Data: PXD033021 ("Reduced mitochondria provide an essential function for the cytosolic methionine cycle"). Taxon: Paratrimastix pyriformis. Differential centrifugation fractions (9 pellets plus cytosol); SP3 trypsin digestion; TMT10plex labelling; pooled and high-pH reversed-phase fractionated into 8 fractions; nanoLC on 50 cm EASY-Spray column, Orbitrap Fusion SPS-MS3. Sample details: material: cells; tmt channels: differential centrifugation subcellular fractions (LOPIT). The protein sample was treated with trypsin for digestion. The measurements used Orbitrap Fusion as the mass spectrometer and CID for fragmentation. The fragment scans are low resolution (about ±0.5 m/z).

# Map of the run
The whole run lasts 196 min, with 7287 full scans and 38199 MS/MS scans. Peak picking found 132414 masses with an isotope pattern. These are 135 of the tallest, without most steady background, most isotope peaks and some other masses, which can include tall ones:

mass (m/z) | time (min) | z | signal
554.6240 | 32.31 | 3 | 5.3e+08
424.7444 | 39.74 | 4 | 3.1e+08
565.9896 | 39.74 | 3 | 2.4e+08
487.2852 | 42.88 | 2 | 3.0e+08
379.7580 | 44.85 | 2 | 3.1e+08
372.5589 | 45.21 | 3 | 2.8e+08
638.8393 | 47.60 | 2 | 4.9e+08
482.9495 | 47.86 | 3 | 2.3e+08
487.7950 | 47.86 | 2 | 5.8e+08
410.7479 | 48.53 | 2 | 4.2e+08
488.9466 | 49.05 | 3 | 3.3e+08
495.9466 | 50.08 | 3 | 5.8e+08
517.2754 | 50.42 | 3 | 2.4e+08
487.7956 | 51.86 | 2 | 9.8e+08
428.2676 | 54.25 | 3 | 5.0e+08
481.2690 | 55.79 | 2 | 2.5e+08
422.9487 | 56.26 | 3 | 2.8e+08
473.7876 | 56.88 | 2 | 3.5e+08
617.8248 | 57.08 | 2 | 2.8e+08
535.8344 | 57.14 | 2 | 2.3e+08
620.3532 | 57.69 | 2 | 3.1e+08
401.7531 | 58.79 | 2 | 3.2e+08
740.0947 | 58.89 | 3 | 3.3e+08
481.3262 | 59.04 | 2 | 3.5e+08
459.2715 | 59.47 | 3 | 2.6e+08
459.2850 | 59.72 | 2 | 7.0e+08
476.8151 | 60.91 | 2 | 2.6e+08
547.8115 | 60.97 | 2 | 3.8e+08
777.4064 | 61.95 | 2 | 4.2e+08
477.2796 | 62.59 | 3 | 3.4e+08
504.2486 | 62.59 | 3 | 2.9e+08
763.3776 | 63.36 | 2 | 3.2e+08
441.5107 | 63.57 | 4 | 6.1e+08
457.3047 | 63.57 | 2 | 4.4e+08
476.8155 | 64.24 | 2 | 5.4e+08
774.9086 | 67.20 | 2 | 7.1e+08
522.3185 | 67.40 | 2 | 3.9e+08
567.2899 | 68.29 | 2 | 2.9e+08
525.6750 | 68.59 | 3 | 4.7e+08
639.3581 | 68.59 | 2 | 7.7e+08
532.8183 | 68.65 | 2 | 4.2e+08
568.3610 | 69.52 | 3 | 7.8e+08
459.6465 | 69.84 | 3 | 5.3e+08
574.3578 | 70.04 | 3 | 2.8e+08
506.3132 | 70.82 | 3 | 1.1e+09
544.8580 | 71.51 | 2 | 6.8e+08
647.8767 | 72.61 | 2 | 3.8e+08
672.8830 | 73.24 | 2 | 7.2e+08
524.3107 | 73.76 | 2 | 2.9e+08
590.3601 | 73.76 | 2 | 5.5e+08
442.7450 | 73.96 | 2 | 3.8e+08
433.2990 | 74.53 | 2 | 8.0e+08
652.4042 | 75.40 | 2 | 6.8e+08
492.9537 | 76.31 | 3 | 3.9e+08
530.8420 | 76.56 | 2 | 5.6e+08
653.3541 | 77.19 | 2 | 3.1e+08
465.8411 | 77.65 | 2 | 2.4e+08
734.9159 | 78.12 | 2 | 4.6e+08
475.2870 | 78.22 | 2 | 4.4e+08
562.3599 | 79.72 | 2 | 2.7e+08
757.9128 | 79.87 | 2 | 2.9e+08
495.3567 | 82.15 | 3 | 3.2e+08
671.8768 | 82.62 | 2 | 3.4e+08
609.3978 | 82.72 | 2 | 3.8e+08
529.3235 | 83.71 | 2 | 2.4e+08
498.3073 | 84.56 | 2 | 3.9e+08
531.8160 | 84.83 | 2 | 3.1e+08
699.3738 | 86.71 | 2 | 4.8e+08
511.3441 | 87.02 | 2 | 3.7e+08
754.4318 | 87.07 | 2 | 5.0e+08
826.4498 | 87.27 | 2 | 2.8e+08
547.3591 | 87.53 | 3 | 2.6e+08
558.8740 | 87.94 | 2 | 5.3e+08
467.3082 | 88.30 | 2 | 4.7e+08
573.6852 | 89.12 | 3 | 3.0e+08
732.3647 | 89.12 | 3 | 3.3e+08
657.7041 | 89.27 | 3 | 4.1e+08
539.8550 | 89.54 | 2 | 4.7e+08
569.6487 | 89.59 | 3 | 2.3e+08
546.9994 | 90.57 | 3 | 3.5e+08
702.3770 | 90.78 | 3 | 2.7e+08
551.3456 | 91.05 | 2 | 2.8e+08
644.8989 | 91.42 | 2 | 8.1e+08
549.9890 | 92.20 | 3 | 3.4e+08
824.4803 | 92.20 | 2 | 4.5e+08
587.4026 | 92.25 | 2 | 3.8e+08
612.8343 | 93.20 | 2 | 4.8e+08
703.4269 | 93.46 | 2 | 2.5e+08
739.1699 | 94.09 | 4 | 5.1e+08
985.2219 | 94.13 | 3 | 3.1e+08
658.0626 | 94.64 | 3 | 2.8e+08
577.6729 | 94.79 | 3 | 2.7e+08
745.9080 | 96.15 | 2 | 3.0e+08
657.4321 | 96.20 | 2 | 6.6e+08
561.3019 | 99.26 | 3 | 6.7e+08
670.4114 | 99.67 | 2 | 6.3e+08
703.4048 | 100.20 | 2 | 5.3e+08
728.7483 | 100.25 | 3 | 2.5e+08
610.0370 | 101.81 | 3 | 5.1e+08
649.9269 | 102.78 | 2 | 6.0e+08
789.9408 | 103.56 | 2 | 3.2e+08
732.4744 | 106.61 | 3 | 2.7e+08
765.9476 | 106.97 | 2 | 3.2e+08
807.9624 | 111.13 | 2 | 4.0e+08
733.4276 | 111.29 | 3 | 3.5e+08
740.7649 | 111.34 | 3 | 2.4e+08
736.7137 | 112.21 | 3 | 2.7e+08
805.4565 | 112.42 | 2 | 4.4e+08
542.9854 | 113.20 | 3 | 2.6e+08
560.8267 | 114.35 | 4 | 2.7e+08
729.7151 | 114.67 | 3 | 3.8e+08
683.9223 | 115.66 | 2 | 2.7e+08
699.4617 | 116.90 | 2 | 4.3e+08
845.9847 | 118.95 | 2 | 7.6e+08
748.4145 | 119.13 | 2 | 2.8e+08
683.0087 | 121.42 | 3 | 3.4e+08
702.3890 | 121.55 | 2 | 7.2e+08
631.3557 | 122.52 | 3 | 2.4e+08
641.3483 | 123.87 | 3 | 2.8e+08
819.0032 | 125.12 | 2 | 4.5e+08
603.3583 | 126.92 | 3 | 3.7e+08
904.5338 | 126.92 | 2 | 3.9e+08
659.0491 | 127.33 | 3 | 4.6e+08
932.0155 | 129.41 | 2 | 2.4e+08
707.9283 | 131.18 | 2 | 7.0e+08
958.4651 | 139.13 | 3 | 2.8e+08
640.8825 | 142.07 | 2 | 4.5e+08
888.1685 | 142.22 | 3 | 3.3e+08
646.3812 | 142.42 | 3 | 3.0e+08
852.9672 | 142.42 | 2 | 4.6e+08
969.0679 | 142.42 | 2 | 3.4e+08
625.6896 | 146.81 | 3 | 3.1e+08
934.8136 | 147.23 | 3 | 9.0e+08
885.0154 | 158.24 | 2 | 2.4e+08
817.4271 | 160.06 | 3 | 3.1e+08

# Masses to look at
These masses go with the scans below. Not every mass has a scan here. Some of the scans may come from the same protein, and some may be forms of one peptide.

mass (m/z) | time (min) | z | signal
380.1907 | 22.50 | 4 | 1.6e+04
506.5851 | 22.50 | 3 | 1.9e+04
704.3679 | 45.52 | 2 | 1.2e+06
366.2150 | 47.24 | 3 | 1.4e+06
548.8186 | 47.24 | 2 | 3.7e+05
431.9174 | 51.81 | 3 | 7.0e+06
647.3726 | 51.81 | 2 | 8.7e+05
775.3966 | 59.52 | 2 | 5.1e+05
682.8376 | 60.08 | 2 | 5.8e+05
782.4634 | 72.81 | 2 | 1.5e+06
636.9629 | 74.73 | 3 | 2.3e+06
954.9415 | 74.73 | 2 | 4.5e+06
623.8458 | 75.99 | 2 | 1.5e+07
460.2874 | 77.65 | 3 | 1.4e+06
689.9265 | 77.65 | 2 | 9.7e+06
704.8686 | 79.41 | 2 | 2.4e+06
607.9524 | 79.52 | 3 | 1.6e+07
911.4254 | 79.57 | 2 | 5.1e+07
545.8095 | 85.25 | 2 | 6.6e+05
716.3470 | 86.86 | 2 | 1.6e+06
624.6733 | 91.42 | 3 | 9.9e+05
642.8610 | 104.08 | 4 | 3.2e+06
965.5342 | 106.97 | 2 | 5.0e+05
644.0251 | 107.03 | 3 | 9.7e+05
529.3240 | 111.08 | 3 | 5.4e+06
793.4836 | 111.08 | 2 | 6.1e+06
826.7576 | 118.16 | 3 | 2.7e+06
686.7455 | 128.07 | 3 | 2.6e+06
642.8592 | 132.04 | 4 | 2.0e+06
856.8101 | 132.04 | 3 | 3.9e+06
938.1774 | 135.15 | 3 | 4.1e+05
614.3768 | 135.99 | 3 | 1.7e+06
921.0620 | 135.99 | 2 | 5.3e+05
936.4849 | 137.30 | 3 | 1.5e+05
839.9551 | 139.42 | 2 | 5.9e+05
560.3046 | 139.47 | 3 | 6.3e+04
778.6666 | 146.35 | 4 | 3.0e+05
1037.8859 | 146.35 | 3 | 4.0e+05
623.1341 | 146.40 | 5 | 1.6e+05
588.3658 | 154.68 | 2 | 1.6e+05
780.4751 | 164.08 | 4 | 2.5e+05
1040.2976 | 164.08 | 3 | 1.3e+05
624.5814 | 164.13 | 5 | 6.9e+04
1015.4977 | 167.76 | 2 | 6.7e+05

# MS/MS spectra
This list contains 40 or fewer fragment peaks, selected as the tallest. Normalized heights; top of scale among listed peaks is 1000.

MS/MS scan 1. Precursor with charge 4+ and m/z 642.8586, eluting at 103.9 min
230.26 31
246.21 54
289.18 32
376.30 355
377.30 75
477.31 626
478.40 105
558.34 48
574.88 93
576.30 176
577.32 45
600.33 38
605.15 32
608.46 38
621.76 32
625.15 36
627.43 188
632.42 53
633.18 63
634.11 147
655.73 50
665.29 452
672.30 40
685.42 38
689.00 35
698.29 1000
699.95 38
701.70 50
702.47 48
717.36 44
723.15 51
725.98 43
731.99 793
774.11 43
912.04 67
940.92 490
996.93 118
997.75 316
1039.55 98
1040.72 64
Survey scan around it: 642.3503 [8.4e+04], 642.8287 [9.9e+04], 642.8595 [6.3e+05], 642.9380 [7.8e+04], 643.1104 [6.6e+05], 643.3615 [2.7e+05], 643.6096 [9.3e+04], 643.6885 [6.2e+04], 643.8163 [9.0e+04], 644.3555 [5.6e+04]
Possible peptides: {"(+229.16)-FYSVVSHVPAETFEGLVTK(+229.16)": "confident"}
Source protein: DNA repair protein RAD50 (PAPYR_561, A0ABQ8UTX3)
Ion assignments:
477.31 → y2
940.92 → b15++
376.30 → y1
627.43 → b3
576.30 → y3
996.93 → b16++
478.40 → y2 M+1
574.88 → b8++
912.04 → b14++
558.34 → y3-H2O
577.32 → y3 M+1
774.11 → b12++

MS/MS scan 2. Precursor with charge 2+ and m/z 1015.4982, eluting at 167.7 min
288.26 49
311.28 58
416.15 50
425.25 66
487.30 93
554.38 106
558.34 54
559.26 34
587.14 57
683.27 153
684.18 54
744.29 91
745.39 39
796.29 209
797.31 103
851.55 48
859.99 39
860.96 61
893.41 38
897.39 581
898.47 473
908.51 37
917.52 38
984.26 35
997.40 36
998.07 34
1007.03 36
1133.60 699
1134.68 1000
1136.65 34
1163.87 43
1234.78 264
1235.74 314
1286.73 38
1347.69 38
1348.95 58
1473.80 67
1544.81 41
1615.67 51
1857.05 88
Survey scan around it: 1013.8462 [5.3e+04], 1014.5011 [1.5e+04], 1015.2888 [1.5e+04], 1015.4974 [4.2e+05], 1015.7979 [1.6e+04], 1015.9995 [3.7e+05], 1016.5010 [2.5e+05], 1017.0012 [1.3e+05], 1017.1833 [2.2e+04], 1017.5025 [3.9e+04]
Possible peptides: none found

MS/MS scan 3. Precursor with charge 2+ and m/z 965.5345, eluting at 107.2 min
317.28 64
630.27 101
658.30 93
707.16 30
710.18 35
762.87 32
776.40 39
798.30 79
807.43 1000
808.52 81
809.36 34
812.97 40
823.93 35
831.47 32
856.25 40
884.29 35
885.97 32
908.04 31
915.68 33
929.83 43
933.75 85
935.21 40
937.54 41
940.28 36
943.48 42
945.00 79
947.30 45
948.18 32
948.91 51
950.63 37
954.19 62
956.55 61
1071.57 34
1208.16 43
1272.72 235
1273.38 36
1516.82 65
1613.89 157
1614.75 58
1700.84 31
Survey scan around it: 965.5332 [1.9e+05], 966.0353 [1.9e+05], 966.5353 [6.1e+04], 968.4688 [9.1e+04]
Possible peptides: {"(+229.16)-SPPFPGGATITLSGAATR": "fairly confident"}
Source protein: Fibronectin type-III domain-containing protein (PAPYR_4, A0ABQ8UWH0)
Ion assignments:
807.43 → y17++
1272.72 → y14
1613.89 → y17
630.27 → a4
658.30 → b4
1516.82 → y16
317.28 → b1
956.55 → prec-H2O++
1614.75 → y17 M+1
776.40 → y8

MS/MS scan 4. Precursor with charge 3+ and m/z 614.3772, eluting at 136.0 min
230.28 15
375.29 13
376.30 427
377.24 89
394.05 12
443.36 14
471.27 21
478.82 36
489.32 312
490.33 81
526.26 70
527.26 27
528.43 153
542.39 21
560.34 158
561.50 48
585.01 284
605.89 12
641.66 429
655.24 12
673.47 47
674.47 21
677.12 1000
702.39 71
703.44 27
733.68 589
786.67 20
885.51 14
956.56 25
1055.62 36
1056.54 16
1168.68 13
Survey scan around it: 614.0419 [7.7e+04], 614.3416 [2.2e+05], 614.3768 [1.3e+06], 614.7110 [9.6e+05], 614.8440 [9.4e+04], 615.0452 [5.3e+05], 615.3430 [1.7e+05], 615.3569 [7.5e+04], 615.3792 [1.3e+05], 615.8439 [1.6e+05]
Possible peptides: {"(+229.16)-NLPTDDAVLLALK(+229.16)": "confident"}
Source protein: Proteasome subunit alpha type (PAPYR_8417, A0ABQ8UFB7)
Ion assignments:
677.12 → b11++
733.68 → b12++
641.66 → b10++
376.30 → y1
489.32 → y2
585.01 → b9++ or y9-H2O++
560.34 → y3
528.43 → b8++
377.24 → y1 M+1
490.33 → y2 M+1
526.26 → a3
561.50 → y3 M+1
673.47 → y4
1055.62 → b8
542.39 → y3-H2O
674.47 → y4 M+1
471.27 → y2-H2O
1056.54 → b8 M+1
1168.68 → b9

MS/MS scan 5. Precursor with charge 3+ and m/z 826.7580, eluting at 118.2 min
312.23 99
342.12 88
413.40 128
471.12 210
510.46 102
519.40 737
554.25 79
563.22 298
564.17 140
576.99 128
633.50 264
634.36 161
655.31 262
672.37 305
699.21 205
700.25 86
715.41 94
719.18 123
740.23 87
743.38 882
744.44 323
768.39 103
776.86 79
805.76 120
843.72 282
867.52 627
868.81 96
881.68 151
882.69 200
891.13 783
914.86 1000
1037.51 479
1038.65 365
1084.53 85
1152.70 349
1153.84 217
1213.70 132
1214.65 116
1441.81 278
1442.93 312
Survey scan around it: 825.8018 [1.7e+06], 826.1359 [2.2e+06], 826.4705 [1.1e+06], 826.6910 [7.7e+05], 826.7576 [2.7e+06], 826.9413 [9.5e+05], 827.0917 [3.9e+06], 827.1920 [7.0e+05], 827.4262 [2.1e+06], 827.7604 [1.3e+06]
Possible peptides: {"(+229.16)-DTLLAPEDEIDPDGLTLEHR": "confident"}
Source protein: U4/U6.U5 tri-snRNP-associated protein 1 (PAPYR_5853, A0ABQ8UGU2)
Ion assignments:
743.38 → b5
519.40 → y9++
1037.51 → y9
1038.65 → y9 M+1
1152.70 → b19++ or y10
744.44 → b5 M+1
1442.93 → b11 M+1
672.37 → b4
1441.81 → b11
633.50 → y11++
655.31 → y5
471.12 → y8++
1213.70 → b9
413.40 → y7++
576.99 → y10++
1214.65 → b9 M+1
768.39 → y6
312.23 → y2
868.81 → y15++
715.41 → a5
1084.53 → b8
554.25 → y4

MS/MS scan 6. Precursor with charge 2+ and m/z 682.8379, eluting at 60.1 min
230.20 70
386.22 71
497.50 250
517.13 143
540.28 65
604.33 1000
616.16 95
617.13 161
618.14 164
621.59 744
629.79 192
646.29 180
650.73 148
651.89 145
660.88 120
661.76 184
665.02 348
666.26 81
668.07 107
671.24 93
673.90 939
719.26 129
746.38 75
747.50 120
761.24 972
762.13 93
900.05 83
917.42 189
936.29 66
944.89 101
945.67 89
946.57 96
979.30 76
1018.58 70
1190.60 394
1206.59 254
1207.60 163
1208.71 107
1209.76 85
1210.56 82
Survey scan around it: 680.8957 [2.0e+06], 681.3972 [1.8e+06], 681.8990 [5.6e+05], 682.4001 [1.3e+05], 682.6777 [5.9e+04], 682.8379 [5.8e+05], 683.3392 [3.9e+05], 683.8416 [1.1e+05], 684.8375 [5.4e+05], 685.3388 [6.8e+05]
Possible peptides: {"(+229.16)-GVMEDGVTGDR": "confident"}
Source protein: Transmembrane protein (PAPYR_1683, A0ABQ8US67)
Ion assignments:
604.33 → y6
761.24 → b5
673.90 → prec-H2O++
1190.60 → b10
917.42 → b7
646.29 → b4
517.13 → b3
719.26 → y7
762.13 → b5 M+1
979.30 → y9
386.22 → b2
1018.58 → b8

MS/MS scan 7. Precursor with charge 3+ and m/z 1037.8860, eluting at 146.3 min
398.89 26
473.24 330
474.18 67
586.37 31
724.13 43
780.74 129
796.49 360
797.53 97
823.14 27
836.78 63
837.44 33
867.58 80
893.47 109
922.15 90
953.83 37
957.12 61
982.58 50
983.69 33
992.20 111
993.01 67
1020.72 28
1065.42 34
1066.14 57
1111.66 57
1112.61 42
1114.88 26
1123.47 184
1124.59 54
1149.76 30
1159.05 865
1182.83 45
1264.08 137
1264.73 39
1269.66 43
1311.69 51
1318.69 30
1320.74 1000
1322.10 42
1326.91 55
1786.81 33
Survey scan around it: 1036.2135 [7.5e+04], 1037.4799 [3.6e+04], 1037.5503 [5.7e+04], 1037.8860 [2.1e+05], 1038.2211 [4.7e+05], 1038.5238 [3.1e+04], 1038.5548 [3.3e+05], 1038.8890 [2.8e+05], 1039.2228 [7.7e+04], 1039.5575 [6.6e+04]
Possible peptides: {"(+229.16)-HFNPYDEADQLLLGSAEDAPLLPK(+229.16)": "confident"}
Source protein: U4/U6.U5 tri-snRNP-associated protein 1 (PAPYR_5853, A0ABQ8UGU2)
Ion assignments:
796.49 → y5
473.24 → y2
1123.47 → b18++
1264.08 → b21++
780.74 → b11++
992.20 → b16-H2O++
893.47 → b13++
797.53 → y5 M+1
922.15 → b14++
867.58 → y6
474.18 → y2 M+1
836.78 → b12++
1111.66 → y8
1326.91 → y11
982.58 → y7
1182.83 → y9
1269.66 → y10
1065.42 → b17++
983.69 → y7 M+1
586.37 → y3
1318.69 → b9
1149.76 → b19-H2O++
398.89 → y5++

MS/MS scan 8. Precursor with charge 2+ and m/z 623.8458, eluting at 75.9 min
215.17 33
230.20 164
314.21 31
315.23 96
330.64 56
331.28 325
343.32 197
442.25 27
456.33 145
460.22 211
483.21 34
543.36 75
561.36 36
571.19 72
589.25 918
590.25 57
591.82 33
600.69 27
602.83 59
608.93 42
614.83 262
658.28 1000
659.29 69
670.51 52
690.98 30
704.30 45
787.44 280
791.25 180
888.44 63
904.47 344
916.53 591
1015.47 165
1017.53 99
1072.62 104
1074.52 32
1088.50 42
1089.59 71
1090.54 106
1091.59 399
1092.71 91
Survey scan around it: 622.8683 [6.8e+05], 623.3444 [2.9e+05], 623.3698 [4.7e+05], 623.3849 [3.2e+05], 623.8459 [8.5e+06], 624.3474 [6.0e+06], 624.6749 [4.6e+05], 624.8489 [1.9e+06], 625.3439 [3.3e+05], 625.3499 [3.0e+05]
Possible peptides: {"(+229.16)-LLSDEEVGR": "confident"}
Source protein: Proteasome subunit alpha type (PAPYR_8417, A0ABQ8UFB7)
Ion assignments:
658.28 → b4
589.25 → y5
916.53 → b6
904.47 → y8
331.28 → y3
787.44 → b5
614.83 → prec-H2O++
460.22 → y4
343.32 → b1
791.25 → y7
1015.47 → b7
456.33 → b2
1072.62 → b8
315.23 → a1
543.36 → b3
571.19 → y5-H2O
659.29 → b4 M+1
888.44 → a6
590.25 → y5 M+1
704.30 → y6
215.17 → y2-NH3
314.21 → y3-NH3
442.25 → y4-H2O

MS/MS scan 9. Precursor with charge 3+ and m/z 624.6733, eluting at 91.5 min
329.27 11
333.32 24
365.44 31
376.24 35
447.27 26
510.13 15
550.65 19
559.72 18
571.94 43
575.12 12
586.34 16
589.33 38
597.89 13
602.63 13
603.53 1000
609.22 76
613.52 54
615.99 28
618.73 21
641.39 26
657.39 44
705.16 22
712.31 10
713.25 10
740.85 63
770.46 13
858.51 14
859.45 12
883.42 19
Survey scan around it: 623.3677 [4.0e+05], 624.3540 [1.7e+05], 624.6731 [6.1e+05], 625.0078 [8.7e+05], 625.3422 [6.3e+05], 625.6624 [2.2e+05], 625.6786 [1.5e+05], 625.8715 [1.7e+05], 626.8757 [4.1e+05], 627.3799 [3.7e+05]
Possible peptides: {"(+229.16)-NLEIALMEPGRPM(+15.99)R": "leaning", "(+229.16)-NLEIALM(+15.99)EPGRPMR": "doubtful"}
Positional isomers that this scan does not fully resolve.
Source protein: Proteasome subunit alpha type (PAPYR_8417, A0ABQ8UFB7)
Ion assignments, assuming the first:
365.44 → y6++
618.73 → prec-H2O+++

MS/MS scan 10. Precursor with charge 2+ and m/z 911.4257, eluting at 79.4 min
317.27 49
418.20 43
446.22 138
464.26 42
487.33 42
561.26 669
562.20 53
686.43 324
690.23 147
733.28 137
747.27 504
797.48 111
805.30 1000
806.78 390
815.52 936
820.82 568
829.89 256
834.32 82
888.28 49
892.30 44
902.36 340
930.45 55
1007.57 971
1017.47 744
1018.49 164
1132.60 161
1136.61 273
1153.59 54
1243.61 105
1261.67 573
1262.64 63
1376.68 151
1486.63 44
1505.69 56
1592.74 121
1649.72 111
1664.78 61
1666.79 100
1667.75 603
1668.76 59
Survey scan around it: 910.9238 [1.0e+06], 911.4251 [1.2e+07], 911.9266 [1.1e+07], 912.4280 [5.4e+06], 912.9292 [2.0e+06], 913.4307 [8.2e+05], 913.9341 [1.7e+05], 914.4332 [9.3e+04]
Possible peptides: {"(+229.16)-SEDEDSDEK(+229.16)FY": "confident"}
Source protein: DNA repair protein RAD50 (PAPYR_561, A0ABQ8UTX3)
Ion assignments:
805.30 → b5
1007.57 → b7
815.52 → y4
1017.47 → y6
561.26 → b3
1261.67 → y8
820.82 → b10++
747.27 → b9++
902.36 → prec-H2O++
686.43 → y3
1136.61 → b8
1018.49 → y6 M+1
1132.60 → y7
1376.68 → y9
690.23 → b4
446.22 → b2
797.48 → y4-H2O
1243.61 → y8-H2O
1262.64 → y8 M+1
1505.69 → y10
930.45 → y5
562.20 → b3 M+1
317.27 → b1
892.30 → b6
418.20 → a2

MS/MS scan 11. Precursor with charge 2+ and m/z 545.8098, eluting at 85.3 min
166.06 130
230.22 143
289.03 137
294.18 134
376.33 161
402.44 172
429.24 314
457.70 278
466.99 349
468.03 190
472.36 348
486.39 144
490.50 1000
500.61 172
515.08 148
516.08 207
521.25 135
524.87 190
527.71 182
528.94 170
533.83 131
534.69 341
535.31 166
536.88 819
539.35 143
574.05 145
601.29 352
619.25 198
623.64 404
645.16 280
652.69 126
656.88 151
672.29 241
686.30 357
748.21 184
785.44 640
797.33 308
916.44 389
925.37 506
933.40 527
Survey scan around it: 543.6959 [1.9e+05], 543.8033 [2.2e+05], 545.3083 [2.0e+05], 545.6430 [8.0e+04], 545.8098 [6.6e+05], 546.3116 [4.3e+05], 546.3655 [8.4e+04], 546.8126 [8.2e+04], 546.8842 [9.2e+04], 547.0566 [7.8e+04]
Possible peptides: {"(+229.16)-LEEALMR": "fairly confident"}
Source protein: WASH complex subunit CCDC53 (PAPYR_6348, A0ABQ8UI49)
Ion assignments:
536.88 → prec-H2O++
785.44 → b5
916.44 → b6
601.29 → b3
472.36 → b2
672.29 → b4
619.25 → y5
748.21 → y6
289.03 → y2-NH3

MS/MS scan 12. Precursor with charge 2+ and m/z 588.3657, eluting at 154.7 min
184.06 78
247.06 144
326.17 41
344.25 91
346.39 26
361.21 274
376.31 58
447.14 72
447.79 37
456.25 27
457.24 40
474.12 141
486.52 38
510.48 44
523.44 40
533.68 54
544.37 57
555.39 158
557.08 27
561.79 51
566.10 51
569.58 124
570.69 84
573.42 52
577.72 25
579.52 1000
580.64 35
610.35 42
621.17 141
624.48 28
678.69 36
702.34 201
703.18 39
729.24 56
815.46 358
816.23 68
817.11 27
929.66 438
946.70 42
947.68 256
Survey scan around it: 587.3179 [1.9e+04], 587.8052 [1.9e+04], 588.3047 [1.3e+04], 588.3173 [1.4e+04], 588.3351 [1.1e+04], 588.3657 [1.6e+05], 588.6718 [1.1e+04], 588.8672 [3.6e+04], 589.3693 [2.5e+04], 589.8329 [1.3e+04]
Possible peptides: no reliable match

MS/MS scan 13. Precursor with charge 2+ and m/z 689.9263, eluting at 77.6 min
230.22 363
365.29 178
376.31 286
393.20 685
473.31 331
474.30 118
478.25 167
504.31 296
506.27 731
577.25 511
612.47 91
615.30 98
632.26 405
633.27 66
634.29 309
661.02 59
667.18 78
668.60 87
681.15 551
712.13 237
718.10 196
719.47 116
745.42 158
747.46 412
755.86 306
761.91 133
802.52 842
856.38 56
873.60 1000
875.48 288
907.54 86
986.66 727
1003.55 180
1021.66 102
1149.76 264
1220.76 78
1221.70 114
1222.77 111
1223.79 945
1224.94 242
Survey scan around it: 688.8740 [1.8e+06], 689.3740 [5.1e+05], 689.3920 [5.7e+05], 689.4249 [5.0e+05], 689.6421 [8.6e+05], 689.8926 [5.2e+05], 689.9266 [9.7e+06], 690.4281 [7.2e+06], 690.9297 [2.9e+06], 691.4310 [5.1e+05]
Possible peptides: {"(+229.16)-YIAGIQQK(+229.16)": "confident"}
Source protein: Proteasome subunit alpha type (PAPYR_8417, A0ABQ8UFB7)
Ion assignments:
873.60 → y6
802.52 → y5
506.27 → b2
986.66 → y7
393.20 → b1
681.15 → prec-H2O++
577.25 → b3
747.46 → b5
632.26 → y3
634.29 → b4
504.31 → y2
875.48 → b6
376.31 → y1
1003.55 → b7
365.29 → a1
478.25 → a2
745.42 → y4
719.47 → a5
615.30 → y3-NH3
633.27 → y3 M+1
856.38 → y6-NH3

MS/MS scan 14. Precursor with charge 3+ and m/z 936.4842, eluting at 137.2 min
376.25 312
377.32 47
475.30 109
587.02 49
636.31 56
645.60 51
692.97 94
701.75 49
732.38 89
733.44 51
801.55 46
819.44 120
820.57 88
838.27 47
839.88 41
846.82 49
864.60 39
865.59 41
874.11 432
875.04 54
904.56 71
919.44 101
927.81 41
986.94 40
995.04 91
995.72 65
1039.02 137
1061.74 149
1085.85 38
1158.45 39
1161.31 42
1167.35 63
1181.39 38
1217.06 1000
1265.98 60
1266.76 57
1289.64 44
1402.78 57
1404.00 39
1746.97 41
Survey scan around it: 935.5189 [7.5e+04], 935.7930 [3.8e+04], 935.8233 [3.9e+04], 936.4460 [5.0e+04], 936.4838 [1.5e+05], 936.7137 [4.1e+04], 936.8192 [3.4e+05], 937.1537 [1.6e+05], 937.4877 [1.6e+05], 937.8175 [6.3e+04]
Possible peptides: {"(+229.16)-NVLDDSAEDTLMNVELSEQVK(+229.16)": "fairly confident"}
Source protein: U4/U6.U5 tri-snRNP-associated protein 1 (PAPYR_5853, A0ABQ8UGU2)
Ion assignments:
1217.06 → b20++
874.11 → b14++
376.25 → y1
1061.74 → y7
819.44 → y5
475.30 → y2
692.97 → b11-H2O++
995.04 → b16++
732.38 → y4
1402.78 → b11
636.31 → b10-H2O++
733.44 → y4 M+1
701.75 → b11++
377.32 → y1 M+1
1289.64 → b10
1746.97 → b14

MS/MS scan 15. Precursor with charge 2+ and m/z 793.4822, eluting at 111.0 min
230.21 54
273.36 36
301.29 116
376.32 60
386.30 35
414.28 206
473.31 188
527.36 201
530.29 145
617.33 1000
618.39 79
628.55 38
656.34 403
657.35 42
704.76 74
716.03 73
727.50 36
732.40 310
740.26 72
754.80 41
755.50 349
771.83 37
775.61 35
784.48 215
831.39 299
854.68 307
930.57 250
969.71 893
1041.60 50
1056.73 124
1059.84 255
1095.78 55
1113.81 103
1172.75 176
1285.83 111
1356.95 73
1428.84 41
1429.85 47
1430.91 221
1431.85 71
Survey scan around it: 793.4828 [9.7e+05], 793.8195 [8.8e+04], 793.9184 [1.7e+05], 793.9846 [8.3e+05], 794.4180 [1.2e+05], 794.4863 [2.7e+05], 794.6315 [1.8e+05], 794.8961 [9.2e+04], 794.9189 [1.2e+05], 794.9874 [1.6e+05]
Possible peptides: {"(+229.16)-ALLEVVDSGPK(+229.16)": "confident"}
Source protein: Proteasome subunit alpha type (PAPYR_8417, A0ABQ8UFB7)
Ion assignments:
617.33 → y4
969.71 → b7
656.34 → b4
755.50 → b5
732.40 → y5
854.68 → b6
831.39 → y6
1059.84 → y8
930.57 → y7
784.48 → prec-H2O++
414.28 → b2
527.36 → b3
473.31 → y2
1172.75 → y9
530.29 → y3
1056.73 → b8
301.29 → b1
1285.83 → y10
1113.81 → b9
618.39 → y4 M+1
376.32 → y1
1095.78 → b9-H2O
1041.60 → y8-H2O
657.35 → b4 M+1
628.55 → a4
273.36 → a1
727.50 → a5
386.30 → a2

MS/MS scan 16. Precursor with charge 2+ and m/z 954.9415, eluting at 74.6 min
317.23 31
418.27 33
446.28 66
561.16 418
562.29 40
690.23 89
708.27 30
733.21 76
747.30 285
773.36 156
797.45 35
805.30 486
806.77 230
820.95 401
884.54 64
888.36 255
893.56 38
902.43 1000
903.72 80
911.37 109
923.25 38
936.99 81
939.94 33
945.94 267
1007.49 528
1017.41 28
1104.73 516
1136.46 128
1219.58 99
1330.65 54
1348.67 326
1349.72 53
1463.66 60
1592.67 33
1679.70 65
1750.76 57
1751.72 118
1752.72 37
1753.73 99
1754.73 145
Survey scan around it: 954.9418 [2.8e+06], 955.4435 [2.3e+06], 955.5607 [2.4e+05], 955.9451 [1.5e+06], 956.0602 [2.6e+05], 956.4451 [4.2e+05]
Relative to scan 10, this peptide measures about 87.03 Da heavier. The peaks in common include scan 10's b2, b3, b4, b5, b7, b8, b9++ and b10++. Moved by the same mass: that scan's y3 to 773.36 (y4 here), y4 to 902.43 (y5 here), y5 to 1017.41 (y6 here), y6 to 1104.73 (y7 here), y7 to 1219.58 (y8 here).
Possible peptides: {"(+229.16)-SEDEDSDEK(+229.16)FYS": "confident"}
Source protein: DNA repair protein RAD50 (PAPYR_561, A0ABQ8UTX3)
Ion assignments:
902.43 → y5
1007.49 → b7
1104.73 → y7
805.30 → b5
561.16 → b3
820.95 → b10++
1348.67 → y9
747.30 → b9++
945.94 → prec-H2O++
773.36 → y4
1136.46 → b8
1219.58 → y8
690.23 → b4
446.28 → b2
884.54 → y5-H2O
1463.66 → y10
1330.65 → y9-H2O
1349.72 → y9 M+1
562.29 → b3 M+1
418.27 → a2
1592.67 → y11
317.23 → b1
1017.41 → y6

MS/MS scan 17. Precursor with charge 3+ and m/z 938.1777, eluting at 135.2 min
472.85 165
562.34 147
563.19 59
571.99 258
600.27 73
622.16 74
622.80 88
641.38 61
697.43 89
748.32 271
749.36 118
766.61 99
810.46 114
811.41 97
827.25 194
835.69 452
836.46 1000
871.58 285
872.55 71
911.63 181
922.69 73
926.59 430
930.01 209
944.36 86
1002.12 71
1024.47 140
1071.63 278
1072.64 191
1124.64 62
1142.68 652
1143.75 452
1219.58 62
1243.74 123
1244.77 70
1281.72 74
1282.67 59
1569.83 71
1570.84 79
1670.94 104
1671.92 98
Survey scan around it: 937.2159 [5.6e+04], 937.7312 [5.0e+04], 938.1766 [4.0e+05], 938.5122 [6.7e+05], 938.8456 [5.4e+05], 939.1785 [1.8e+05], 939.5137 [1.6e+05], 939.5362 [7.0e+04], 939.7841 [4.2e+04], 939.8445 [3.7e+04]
Possible peptides: {"(+229.16)-VTGPILTC(+57.02)PLC(+57.02)QTPTPVGEWK(+229.16)": "confident"}
Source protein: Tripartite motif-containing protein 10 (PAPYR_2098, A0ABQ8USV0)
Ion assignments:
1142.68 → y8
835.69 → b13++
1143.75 → y8 M+1
871.58 → y13++
1071.63 → b8
748.32 → y4
571.99 → y8++
827.25 → b13-H2O++
1072.64 → b8 M+1
911.63 → b7
472.85 → y6++
562.34 → y2
1243.74 → y9
749.36 → y4 M+1
810.46 → b6
1670.94 → b13
766.61 → y11++
1671.92 → b13 M+1
697.43 → b5
1570.84 → b12 M+1
1281.72 → b10
1002.12 → y15++
1569.83 → b12
1244.77 → y9 M+1
1124.64 → y8-H2O
1219.58 → b20++
641.38 → b10++
1282.67 → b10 M+1
563.19 → y2 M+1

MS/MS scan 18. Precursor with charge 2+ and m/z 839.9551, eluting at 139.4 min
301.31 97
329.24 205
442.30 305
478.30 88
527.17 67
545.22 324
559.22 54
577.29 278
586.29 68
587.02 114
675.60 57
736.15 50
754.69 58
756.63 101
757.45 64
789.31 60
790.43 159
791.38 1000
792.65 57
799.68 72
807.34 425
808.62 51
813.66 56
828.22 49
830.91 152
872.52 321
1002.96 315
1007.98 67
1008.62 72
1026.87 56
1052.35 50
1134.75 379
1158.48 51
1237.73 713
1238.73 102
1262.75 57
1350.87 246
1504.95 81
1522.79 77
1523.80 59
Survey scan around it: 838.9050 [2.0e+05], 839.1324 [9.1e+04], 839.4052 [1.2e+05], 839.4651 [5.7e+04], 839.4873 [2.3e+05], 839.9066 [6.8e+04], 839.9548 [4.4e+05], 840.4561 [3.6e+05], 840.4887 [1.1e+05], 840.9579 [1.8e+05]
Possible peptides: {"(+229.16)-VLPFADFDQLER": "confident"}
Source protein: 5'-3' exoribonuclease 1 (PAPYR_3247, A0ABQ8UN46)
Ion assignments:
1237.73 → y10
807.34 → y6
1134.75 → b8
545.22 → y4
872.52 → b6
442.30 → b2
1350.87 → y11
329.24 → b1
790.43 → y6-NH3
830.91 → prec-H2O++
1238.73 → y10 M+1
301.31 → a1
1504.95 → b11
527.17 → y4-H2O
789.31 → y6-H2O
1262.75 → b9

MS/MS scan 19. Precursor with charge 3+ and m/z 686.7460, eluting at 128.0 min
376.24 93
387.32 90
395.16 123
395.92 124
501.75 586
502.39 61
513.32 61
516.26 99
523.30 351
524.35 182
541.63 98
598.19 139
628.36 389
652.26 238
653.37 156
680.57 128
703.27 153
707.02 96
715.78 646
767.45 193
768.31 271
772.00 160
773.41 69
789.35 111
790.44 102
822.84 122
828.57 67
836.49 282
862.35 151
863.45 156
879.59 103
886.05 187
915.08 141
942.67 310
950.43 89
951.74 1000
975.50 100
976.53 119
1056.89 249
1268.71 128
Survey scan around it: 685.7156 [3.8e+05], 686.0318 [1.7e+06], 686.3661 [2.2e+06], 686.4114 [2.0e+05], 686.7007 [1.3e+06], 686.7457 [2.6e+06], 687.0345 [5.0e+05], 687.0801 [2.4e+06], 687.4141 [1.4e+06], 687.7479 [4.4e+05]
Possible peptides: {"(+229.16)-ALVDSILDK(+229.16)EEVLR": "confident"}
Source protein: Protein HGH1 homolog (PAPYR_3998, A0ABQ8UNR0)
Ion assignments:
715.78 → b5
628.36 → b4
942.67 → b13++
836.49 → b11++
1056.89 → b8
886.05 → b12++
772.00 → b10++
879.59 → y13++
516.26 → y11+++ or y4
387.32 → y3
773.41 → y11++
828.57 → b6
513.32 → b3

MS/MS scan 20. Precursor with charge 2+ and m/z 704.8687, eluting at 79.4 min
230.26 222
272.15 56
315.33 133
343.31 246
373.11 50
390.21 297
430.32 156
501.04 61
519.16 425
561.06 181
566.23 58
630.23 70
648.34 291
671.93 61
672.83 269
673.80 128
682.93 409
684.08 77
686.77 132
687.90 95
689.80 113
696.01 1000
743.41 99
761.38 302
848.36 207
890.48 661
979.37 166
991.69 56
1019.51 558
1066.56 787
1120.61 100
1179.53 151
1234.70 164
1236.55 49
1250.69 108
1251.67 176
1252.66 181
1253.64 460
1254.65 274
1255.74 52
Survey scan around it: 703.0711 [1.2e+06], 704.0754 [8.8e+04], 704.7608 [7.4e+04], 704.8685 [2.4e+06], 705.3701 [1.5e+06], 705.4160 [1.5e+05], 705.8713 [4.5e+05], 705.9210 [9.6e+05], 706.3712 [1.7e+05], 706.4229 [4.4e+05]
Possible peptides: {"(+229.16)-LSMSIEETNR": "confident"}
Source protein: U4/U6.U5 tri-snRNP-associated protein 1 (PAPYR_5853, A0ABQ8UGU2)
Ion assignments:
696.01 → prec-H2O++
1066.56 → y9
890.48 → b6
1019.51 → b7
519.16 → y4
761.38 → y6
390.21 → y3
648.34 → y5 or b4
343.31 → b1
848.36 → y7
979.37 → y8
1234.70 → b9
430.32 → b2
315.33 → a1
1120.61 → b8
743.41 → b5-H2O or y6-H2O
630.23 → y5-H2O
272.15 → y2-NH3
373.11 → y3-NH3

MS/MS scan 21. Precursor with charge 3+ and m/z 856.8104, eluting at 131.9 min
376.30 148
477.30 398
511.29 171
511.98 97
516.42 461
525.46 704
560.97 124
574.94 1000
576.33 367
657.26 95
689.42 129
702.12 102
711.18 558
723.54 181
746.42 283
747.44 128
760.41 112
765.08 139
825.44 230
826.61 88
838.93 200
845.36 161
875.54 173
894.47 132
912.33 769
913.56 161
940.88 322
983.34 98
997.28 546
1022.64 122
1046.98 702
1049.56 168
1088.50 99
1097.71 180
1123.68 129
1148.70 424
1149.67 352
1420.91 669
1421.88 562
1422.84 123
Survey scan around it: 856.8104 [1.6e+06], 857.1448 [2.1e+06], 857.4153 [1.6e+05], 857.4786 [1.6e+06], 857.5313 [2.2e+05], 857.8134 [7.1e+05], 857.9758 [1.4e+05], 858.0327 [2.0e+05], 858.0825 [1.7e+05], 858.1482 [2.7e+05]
Same neutral mass as scan 1, at another charge, but 28 min later. Recurring here: scan 1's b8++, b15++, b16++, y1, y2 and y3.
Possible peptides: {"(+229.16)-FYSVVSHVPAETFEGLVTK(+229.16)": "confident"}
Source protein: DNA repair protein RAD50 (PAPYR_561, A0ABQ8UTX3)
Ion assignments:
574.94 → b8++
525.46 → b7++
1046.98 → b17++
1420.91 → y11
1421.88 → y11 M+1
711.18 → y11++
997.28 → b16++
1148.70 → b8
477.30 → y2
576.33 → y3
1149.67 → b8 M+1
940.88 → b15++
746.42 → y5
825.44 → b5
838.93 → b13-H2O++ or b13-NH3++
723.54 → b11++
875.54 → y6
1049.56 → b7
376.30 → y1
765.08 → b12-H2O++
894.47 → b6-H2O
689.42 → y4
1123.68 → y8
747.44 → y5 M+1
1022.64 → y7
760.41 → y12++
702.12 → y11-H2O++
511.98 → y7++
826.61 → b5 M+1

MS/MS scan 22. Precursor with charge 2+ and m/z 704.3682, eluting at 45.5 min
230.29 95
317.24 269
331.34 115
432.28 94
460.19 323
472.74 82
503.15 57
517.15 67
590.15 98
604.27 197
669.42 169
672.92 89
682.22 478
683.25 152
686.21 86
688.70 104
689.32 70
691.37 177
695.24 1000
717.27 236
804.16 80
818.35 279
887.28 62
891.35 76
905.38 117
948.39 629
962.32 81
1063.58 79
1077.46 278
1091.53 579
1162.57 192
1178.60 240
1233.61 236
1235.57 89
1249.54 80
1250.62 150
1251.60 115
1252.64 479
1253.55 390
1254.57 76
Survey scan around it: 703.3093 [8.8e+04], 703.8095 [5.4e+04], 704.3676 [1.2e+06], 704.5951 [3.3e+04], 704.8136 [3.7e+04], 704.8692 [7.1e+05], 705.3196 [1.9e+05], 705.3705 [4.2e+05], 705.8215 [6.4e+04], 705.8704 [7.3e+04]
Possible peptides: {"(+229.16)-TEGSLTSGEAAR": "confident"}
Source protein: U4/U6.U5 tri-snRNP-associated protein 1 (PAPYR_5853, A0ABQ8UGU2)
Ion assignments:
695.24 → prec-H2O++
948.39 → y10
1091.53 → b9
460.19 → b2
818.35 → b6
1077.46 → y11
317.24 → y3
717.27 → b5
1233.61 → b11
604.27 → b4
1162.57 → b10
691.37 → y7
905.38 → b7
331.34 → b1
590.15 → y6
432.28 → a2
962.32 → b8
1063.58 → a9
891.35 → y9
689.32 → a5
517.15 → b3
887.28 → b7-H2O
503.15 → y5

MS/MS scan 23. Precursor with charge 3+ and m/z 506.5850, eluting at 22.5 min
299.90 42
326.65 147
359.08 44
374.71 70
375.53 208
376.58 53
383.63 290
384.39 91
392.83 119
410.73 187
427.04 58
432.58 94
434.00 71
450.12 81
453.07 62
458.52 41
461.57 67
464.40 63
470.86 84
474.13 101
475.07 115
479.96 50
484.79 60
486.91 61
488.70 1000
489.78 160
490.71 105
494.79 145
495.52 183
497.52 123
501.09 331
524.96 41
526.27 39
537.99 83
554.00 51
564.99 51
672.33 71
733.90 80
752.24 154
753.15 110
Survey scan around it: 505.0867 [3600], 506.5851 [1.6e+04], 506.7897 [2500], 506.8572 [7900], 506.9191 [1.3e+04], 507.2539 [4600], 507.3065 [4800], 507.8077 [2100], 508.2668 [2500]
Possible peptides: {"(+229.16)-GNHNNPEDVHR": "fairly confident"}
Source protein: Phosphotransferase enzyme family protein (PAPYR_2797, A0ABQ8US84)
Ion assignments:
383.63 → b5++
752.24 → y6
326.65 → b4++
432.58 → b6++
434.00 → y7++
672.33 → b10++
526.27 → y4

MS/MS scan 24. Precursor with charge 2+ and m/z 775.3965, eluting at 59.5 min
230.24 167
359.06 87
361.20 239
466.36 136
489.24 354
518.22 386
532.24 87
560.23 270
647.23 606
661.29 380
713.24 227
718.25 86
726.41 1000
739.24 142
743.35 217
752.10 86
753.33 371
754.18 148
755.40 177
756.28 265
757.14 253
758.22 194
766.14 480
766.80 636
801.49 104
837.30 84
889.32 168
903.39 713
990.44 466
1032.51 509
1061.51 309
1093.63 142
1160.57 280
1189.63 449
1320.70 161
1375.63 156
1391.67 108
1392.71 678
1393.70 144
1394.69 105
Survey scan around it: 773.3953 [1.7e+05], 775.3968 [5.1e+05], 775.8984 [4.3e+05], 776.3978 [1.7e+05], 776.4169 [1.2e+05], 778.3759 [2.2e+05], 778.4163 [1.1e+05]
Possible peptides: {"(+229.16)-MQATLEEQSQR": "confident"}
Source protein: WASH complex subunit CCDC53 (PAPYR_6348, A0ABQ8UI49)
Ion assignments:
903.39 → b6
766.80 → prec-H2O++
647.23 → y5
1032.51 → b7
990.44 → y8
1189.63 → y10
518.22 → y4
661.29 → b4
489.24 → b2
1061.51 → y9
1160.57 → b8
560.23 → b3
361.20 → b1
889.32 → y7
1375.63 → b10
532.24 → a3

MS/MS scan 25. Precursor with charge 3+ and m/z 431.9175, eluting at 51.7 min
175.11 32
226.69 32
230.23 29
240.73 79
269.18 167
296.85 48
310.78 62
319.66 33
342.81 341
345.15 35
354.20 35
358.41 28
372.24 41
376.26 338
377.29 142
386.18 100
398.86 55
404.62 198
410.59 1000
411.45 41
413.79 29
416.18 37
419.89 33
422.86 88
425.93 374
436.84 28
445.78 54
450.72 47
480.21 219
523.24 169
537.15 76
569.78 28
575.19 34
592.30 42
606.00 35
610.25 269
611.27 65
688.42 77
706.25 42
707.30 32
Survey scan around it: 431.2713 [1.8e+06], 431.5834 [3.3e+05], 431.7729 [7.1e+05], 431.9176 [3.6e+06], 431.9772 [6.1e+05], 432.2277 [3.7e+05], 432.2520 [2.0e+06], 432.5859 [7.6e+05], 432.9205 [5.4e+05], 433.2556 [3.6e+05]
Possible peptides: {"(+229.16)-IHGM(+15.99)SFK(+229.16)": "confident"}
Source protein: DNA repair protein RAD50 (PAPYR_561, A0ABQ8UTX3)
Ion assignments:
425.93 → prec-H2O+++
342.81 → b4++
376.26 → y1
610.25 → y3
480.21 → b2
523.24 → y2
269.18 → b3++
386.18 → b5++
537.15 → b3
611.27 → y3 M+1
592.30 → y3-H2O

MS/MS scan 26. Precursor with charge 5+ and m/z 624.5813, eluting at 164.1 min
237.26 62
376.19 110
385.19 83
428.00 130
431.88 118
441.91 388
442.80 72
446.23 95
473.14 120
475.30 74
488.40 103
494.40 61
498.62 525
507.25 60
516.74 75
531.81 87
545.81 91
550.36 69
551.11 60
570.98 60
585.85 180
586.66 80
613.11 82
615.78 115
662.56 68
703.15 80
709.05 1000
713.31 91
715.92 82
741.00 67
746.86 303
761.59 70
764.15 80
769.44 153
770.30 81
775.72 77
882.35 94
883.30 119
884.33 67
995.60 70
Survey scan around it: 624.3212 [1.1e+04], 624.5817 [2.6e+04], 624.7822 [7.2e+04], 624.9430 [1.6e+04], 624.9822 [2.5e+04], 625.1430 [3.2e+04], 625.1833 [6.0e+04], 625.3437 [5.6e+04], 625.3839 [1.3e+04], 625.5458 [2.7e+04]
Possible peptides: {"(+229.16)-IAIQNILPLTNTADGIAALRPIFPK(+229.16)": "fairly confident"}
Source protein: Protein HGH1 homolog (PAPYR_3998, A0ABQ8UNR0)
Ion assignments:
709.05 → y18+++
441.91 → b6++
746.86 → y19+++
585.85 → y8++
769.44 → b5
473.14 → y2
883.30 → b15++
376.19 → y1
882.35 → b6
770.30 → b5 M+1
764.15 → y12++
995.60 → b7
761.59 → b12++
550.36 → y7++
237.26 → y2++

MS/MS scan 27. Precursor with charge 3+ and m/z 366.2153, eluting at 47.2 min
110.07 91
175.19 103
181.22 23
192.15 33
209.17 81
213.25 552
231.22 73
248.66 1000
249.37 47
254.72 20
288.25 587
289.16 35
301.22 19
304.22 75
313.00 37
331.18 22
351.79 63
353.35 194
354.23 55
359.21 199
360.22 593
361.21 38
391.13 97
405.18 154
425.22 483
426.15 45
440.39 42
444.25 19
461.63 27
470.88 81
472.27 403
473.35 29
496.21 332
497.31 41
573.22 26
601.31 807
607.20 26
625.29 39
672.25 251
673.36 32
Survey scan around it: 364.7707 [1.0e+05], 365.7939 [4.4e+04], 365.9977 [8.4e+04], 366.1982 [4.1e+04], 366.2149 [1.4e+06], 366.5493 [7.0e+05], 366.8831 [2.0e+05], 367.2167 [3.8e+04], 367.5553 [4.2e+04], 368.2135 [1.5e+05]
Possible peptides: {"(+229.16)-ELEAHLR": "confident"}
Source protein: Protein HGH1 homolog (PAPYR_3998, A0ABQ8UNR0)
Ion assignments:
248.66 → y4++
601.31 → b3
360.22 → prec-H2O+++
288.25 → y2
213.25 → y3++
425.22 → y3
472.27 → b2
496.21 → y4
672.25 → b4
359.21 → b1
405.18 → b5++
175.19 → y1
110.07 → imm. H
209.17 → y5+++
304.22 → y5-H2O++
426.15 → y3 M+1
497.31 → y4 M+1
625.29 → y5
673.36 → b4 M+1
473.35 → b2 M+1
331.18 → a1
444.25 → a2

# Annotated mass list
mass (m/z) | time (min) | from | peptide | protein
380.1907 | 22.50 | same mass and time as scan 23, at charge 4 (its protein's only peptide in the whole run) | (+229.16)-GNHNNPEDVHR | Phosphotransferase enzyme family protein (A0ABQ8US84) (rests on one peptide)
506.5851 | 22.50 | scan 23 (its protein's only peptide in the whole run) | (+229.16)-GNHNNPEDVHR | Phosphotransferase enzyme family protein (A0ABQ8US84) (rests on one peptide)
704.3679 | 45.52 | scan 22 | (+229.16)-TEGSLTSGEAAR | U4/U6.U5 tri-snRNP-associated protein 1 (A0ABQ8UGU2)
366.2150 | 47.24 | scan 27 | (+229.16)-ELEAHLR | Protein HGH1 homolog (A0ABQ8UNR0)
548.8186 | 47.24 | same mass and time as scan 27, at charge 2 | (+229.16)-ELEAHLR | Protein HGH1 homolog (A0ABQ8UNR0)
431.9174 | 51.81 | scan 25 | (+229.16)-IHGM(+15.99)SFK(+229.16) | DNA repair protein RAD50 (A0ABQ8UTX3)
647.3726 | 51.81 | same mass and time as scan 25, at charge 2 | (+229.16)-IHGM(+15.99)SFK(+229.16) | DNA repair protein RAD50 (A0ABQ8UTX3)
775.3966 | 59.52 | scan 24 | (+229.16)-MQATLEEQSQR | WASH complex subunit CCDC53 (A0ABQ8UI49)
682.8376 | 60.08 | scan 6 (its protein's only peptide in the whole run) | (+229.16)-GVMEDGVTGDR | Transmembrane protein (A0ABQ8US67) (rests on one peptide)
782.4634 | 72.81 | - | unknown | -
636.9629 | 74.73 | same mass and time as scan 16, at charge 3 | (+229.16)-SEDEDSDEK(+229.16)FYS | DNA repair protein RAD50 (A0ABQ8UTX3)
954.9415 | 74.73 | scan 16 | (+229.16)-SEDEDSDEK(+229.16)FYS | DNA repair protein RAD50 (A0ABQ8UTX3)
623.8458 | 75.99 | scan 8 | (+229.16)-LLSDEEVGR | Proteasome subunit alpha type (A0ABQ8UFB7)
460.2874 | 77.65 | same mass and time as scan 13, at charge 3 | (+229.16)-YIAGIQQK(+229.16) | Proteasome subunit alpha type (A0ABQ8UFB7)
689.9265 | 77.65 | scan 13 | (+229.16)-YIAGIQQK(+229.16) | Proteasome subunit alpha type (A0ABQ8UFB7)
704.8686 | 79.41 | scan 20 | (+229.16)-LSMSIEETNR | U4/U6.U5 tri-snRNP-associated protein 1 (A0ABQ8UGU2)
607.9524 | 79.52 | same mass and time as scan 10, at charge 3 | (+229.16)-SEDEDSDEK(+229.16)FY | DNA repair protein RAD50 (A0ABQ8UTX3)
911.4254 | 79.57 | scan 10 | (+229.16)-SEDEDSDEK(+229.16)FY | DNA repair protein RAD50 (A0ABQ8UTX3)
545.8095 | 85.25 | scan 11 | (+229.16)-LEEALMR | WASH complex subunit CCDC53 (A0ABQ8UI49)
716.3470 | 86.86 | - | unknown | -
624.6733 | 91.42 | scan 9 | (+229.16)-NLEIALMEPGRPM(+15.99)R (site uncertain) | Proteasome subunit alpha type (A0ABQ8UFB7)
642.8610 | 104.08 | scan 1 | (+229.16)-FYSVVSHVPAETFEGLVTK(+229.16) | DNA repair protein RAD50 (A0ABQ8UTX3)
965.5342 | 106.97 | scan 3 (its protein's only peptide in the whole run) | (+229.16)-SPPFPGGATITLSGAATR | Fibronectin type-III domain-containing protein (A0ABQ8UWH0) (rests on one peptide)
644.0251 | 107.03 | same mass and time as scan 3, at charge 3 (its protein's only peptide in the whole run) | (+229.16)-SPPFPGGATITLSGAATR | Fibronectin type-III domain-containing protein (A0ABQ8UWH0) (rests on one peptide)
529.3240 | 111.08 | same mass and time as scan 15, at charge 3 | (+229.16)-ALLEVVDSGPK(+229.16) | Proteasome subunit alpha type (A0ABQ8UFB7)
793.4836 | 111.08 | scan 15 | (+229.16)-ALLEVVDSGPK(+229.16) | Proteasome subunit alpha type (A0ABQ8UFB7)
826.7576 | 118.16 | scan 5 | (+229.16)-DTLLAPEDEIDPDGLTLEHR | U4/U6.U5 tri-snRNP-associated protein 1 (A0ABQ8UGU2)
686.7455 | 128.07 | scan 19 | (+229.16)-ALVDSILDK(+229.16)EEVLR | Protein HGH1 homolog (A0ABQ8UNR0)
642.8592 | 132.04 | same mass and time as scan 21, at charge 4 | (+229.16)-FYSVVSHVPAETFEGLVTK(+229.16) | DNA repair protein RAD50 (A0ABQ8UTX3)
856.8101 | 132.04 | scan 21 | (+229.16)-FYSVVSHVPAETFEGLVTK(+229.16) | DNA repair protein RAD50 (A0ABQ8UTX3)
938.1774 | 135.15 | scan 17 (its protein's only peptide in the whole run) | (+229.16)-VTGPILTC(+57.02)PLC(+57.02)QTPTPVGEWK(+229.16) | Tripartite motif-containing protein 10 (A0ABQ8USV0) (rests on one peptide)
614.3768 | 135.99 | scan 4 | (+229.16)-NLPTDDAVLLALK(+229.16) | Proteasome subunit alpha type (A0ABQ8UFB7)
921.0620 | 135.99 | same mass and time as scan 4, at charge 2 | (+229.16)-NLPTDDAVLLALK(+229.16) | Proteasome subunit alpha type (A0ABQ8UFB7)
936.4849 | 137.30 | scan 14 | (+229.16)-NVLDDSAEDTLMNVELSEQVK(+229.16) | U4/U6.U5 tri-snRNP-associated protein 1 (A0ABQ8UGU2)
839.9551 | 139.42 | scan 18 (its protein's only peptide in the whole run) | (+229.16)-VLPFADFDQLER | 5'-3' exoribonuclease 1 (A0ABQ8UN46) (rests on one peptide)
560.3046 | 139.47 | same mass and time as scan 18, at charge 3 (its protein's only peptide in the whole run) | (+229.16)-VLPFADFDQLER | 5'-3' exoribonuclease 1 (A0ABQ8UN46) (rests on one peptide)
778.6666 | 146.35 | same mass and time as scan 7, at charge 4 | (+229.16)-HFNPYDEADQLLLGSAEDAPLLPK(+229.16) | U4/U6.U5 tri-snRNP-associated protein 1 (A0ABQ8UGU2)
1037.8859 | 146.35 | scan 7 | (+229.16)-HFNPYDEADQLLLGSAEDAPLLPK(+229.16) | U4/U6.U5 tri-snRNP-associated protein 1 (A0ABQ8UGU2)
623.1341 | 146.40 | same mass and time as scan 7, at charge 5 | (+229.16)-HFNPYDEADQLLLGSAEDAPLLPK(+229.16) | U4/U6.U5 tri-snRNP-associated protein 1 (A0ABQ8UGU2)
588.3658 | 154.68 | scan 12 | unknown | -
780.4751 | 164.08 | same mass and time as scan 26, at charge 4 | (+229.16)-IAIQNILPLTNTADGIAALRPIFPK(+229.16) | Protein HGH1 homolog (A0ABQ8UNR0)
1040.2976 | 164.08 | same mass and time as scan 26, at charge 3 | (+229.16)-IAIQNILPLTNTADGIAALRPIFPK(+229.16) | Protein HGH1 homolog (A0ABQ8UNR0)
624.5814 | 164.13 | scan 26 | (+229.16)-IAIQNILPLTNTADGIAALRPIFPK(+229.16) | Protein HGH1 homolog (A0ABQ8UNR0)
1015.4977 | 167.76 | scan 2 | unknown | -

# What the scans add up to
- Scans 1, 10, 16, 21 and 25: 4 peptides of DNA repair protein RAD50 (PAPYR_561, A0ABQ8UTX3). These scans cover residues 67-73 and 127-154 of its 819 residues.
- Scans 4, 8, 9, 13 and 15: 5 peptides of Proteasome subunit alpha type (PAPYR_8417, A0ABQ8UFB7). These scans cover residues 111-118 and 180-226 of its 276 residues.
- Scans 5, 7, 14, 20 and 22: 5 peptides of U4/U6.U5 tri-snRNP-associated protein 1 (PAPYR_5853, A0ABQ8UGU2). These scans cover residues 77-86, 222-242, 258-281, 406-417 and 704-723 of its 796 residues.
- Scans 11 and 24: 2 peptides of WASH complex subunit CCDC53 (PAPYR_6348, A0ABQ8UI49). These scans cover residues 481-487 and 967-977 of its 1883 residues.
- Scans 19, 26 and 27: 3 peptides of Protein HGH1 homolog (PAPYR_3998, A0ABQ8UNR0). These scans cover residues 23-47, 116-129 and 328-334 of its 621 residues.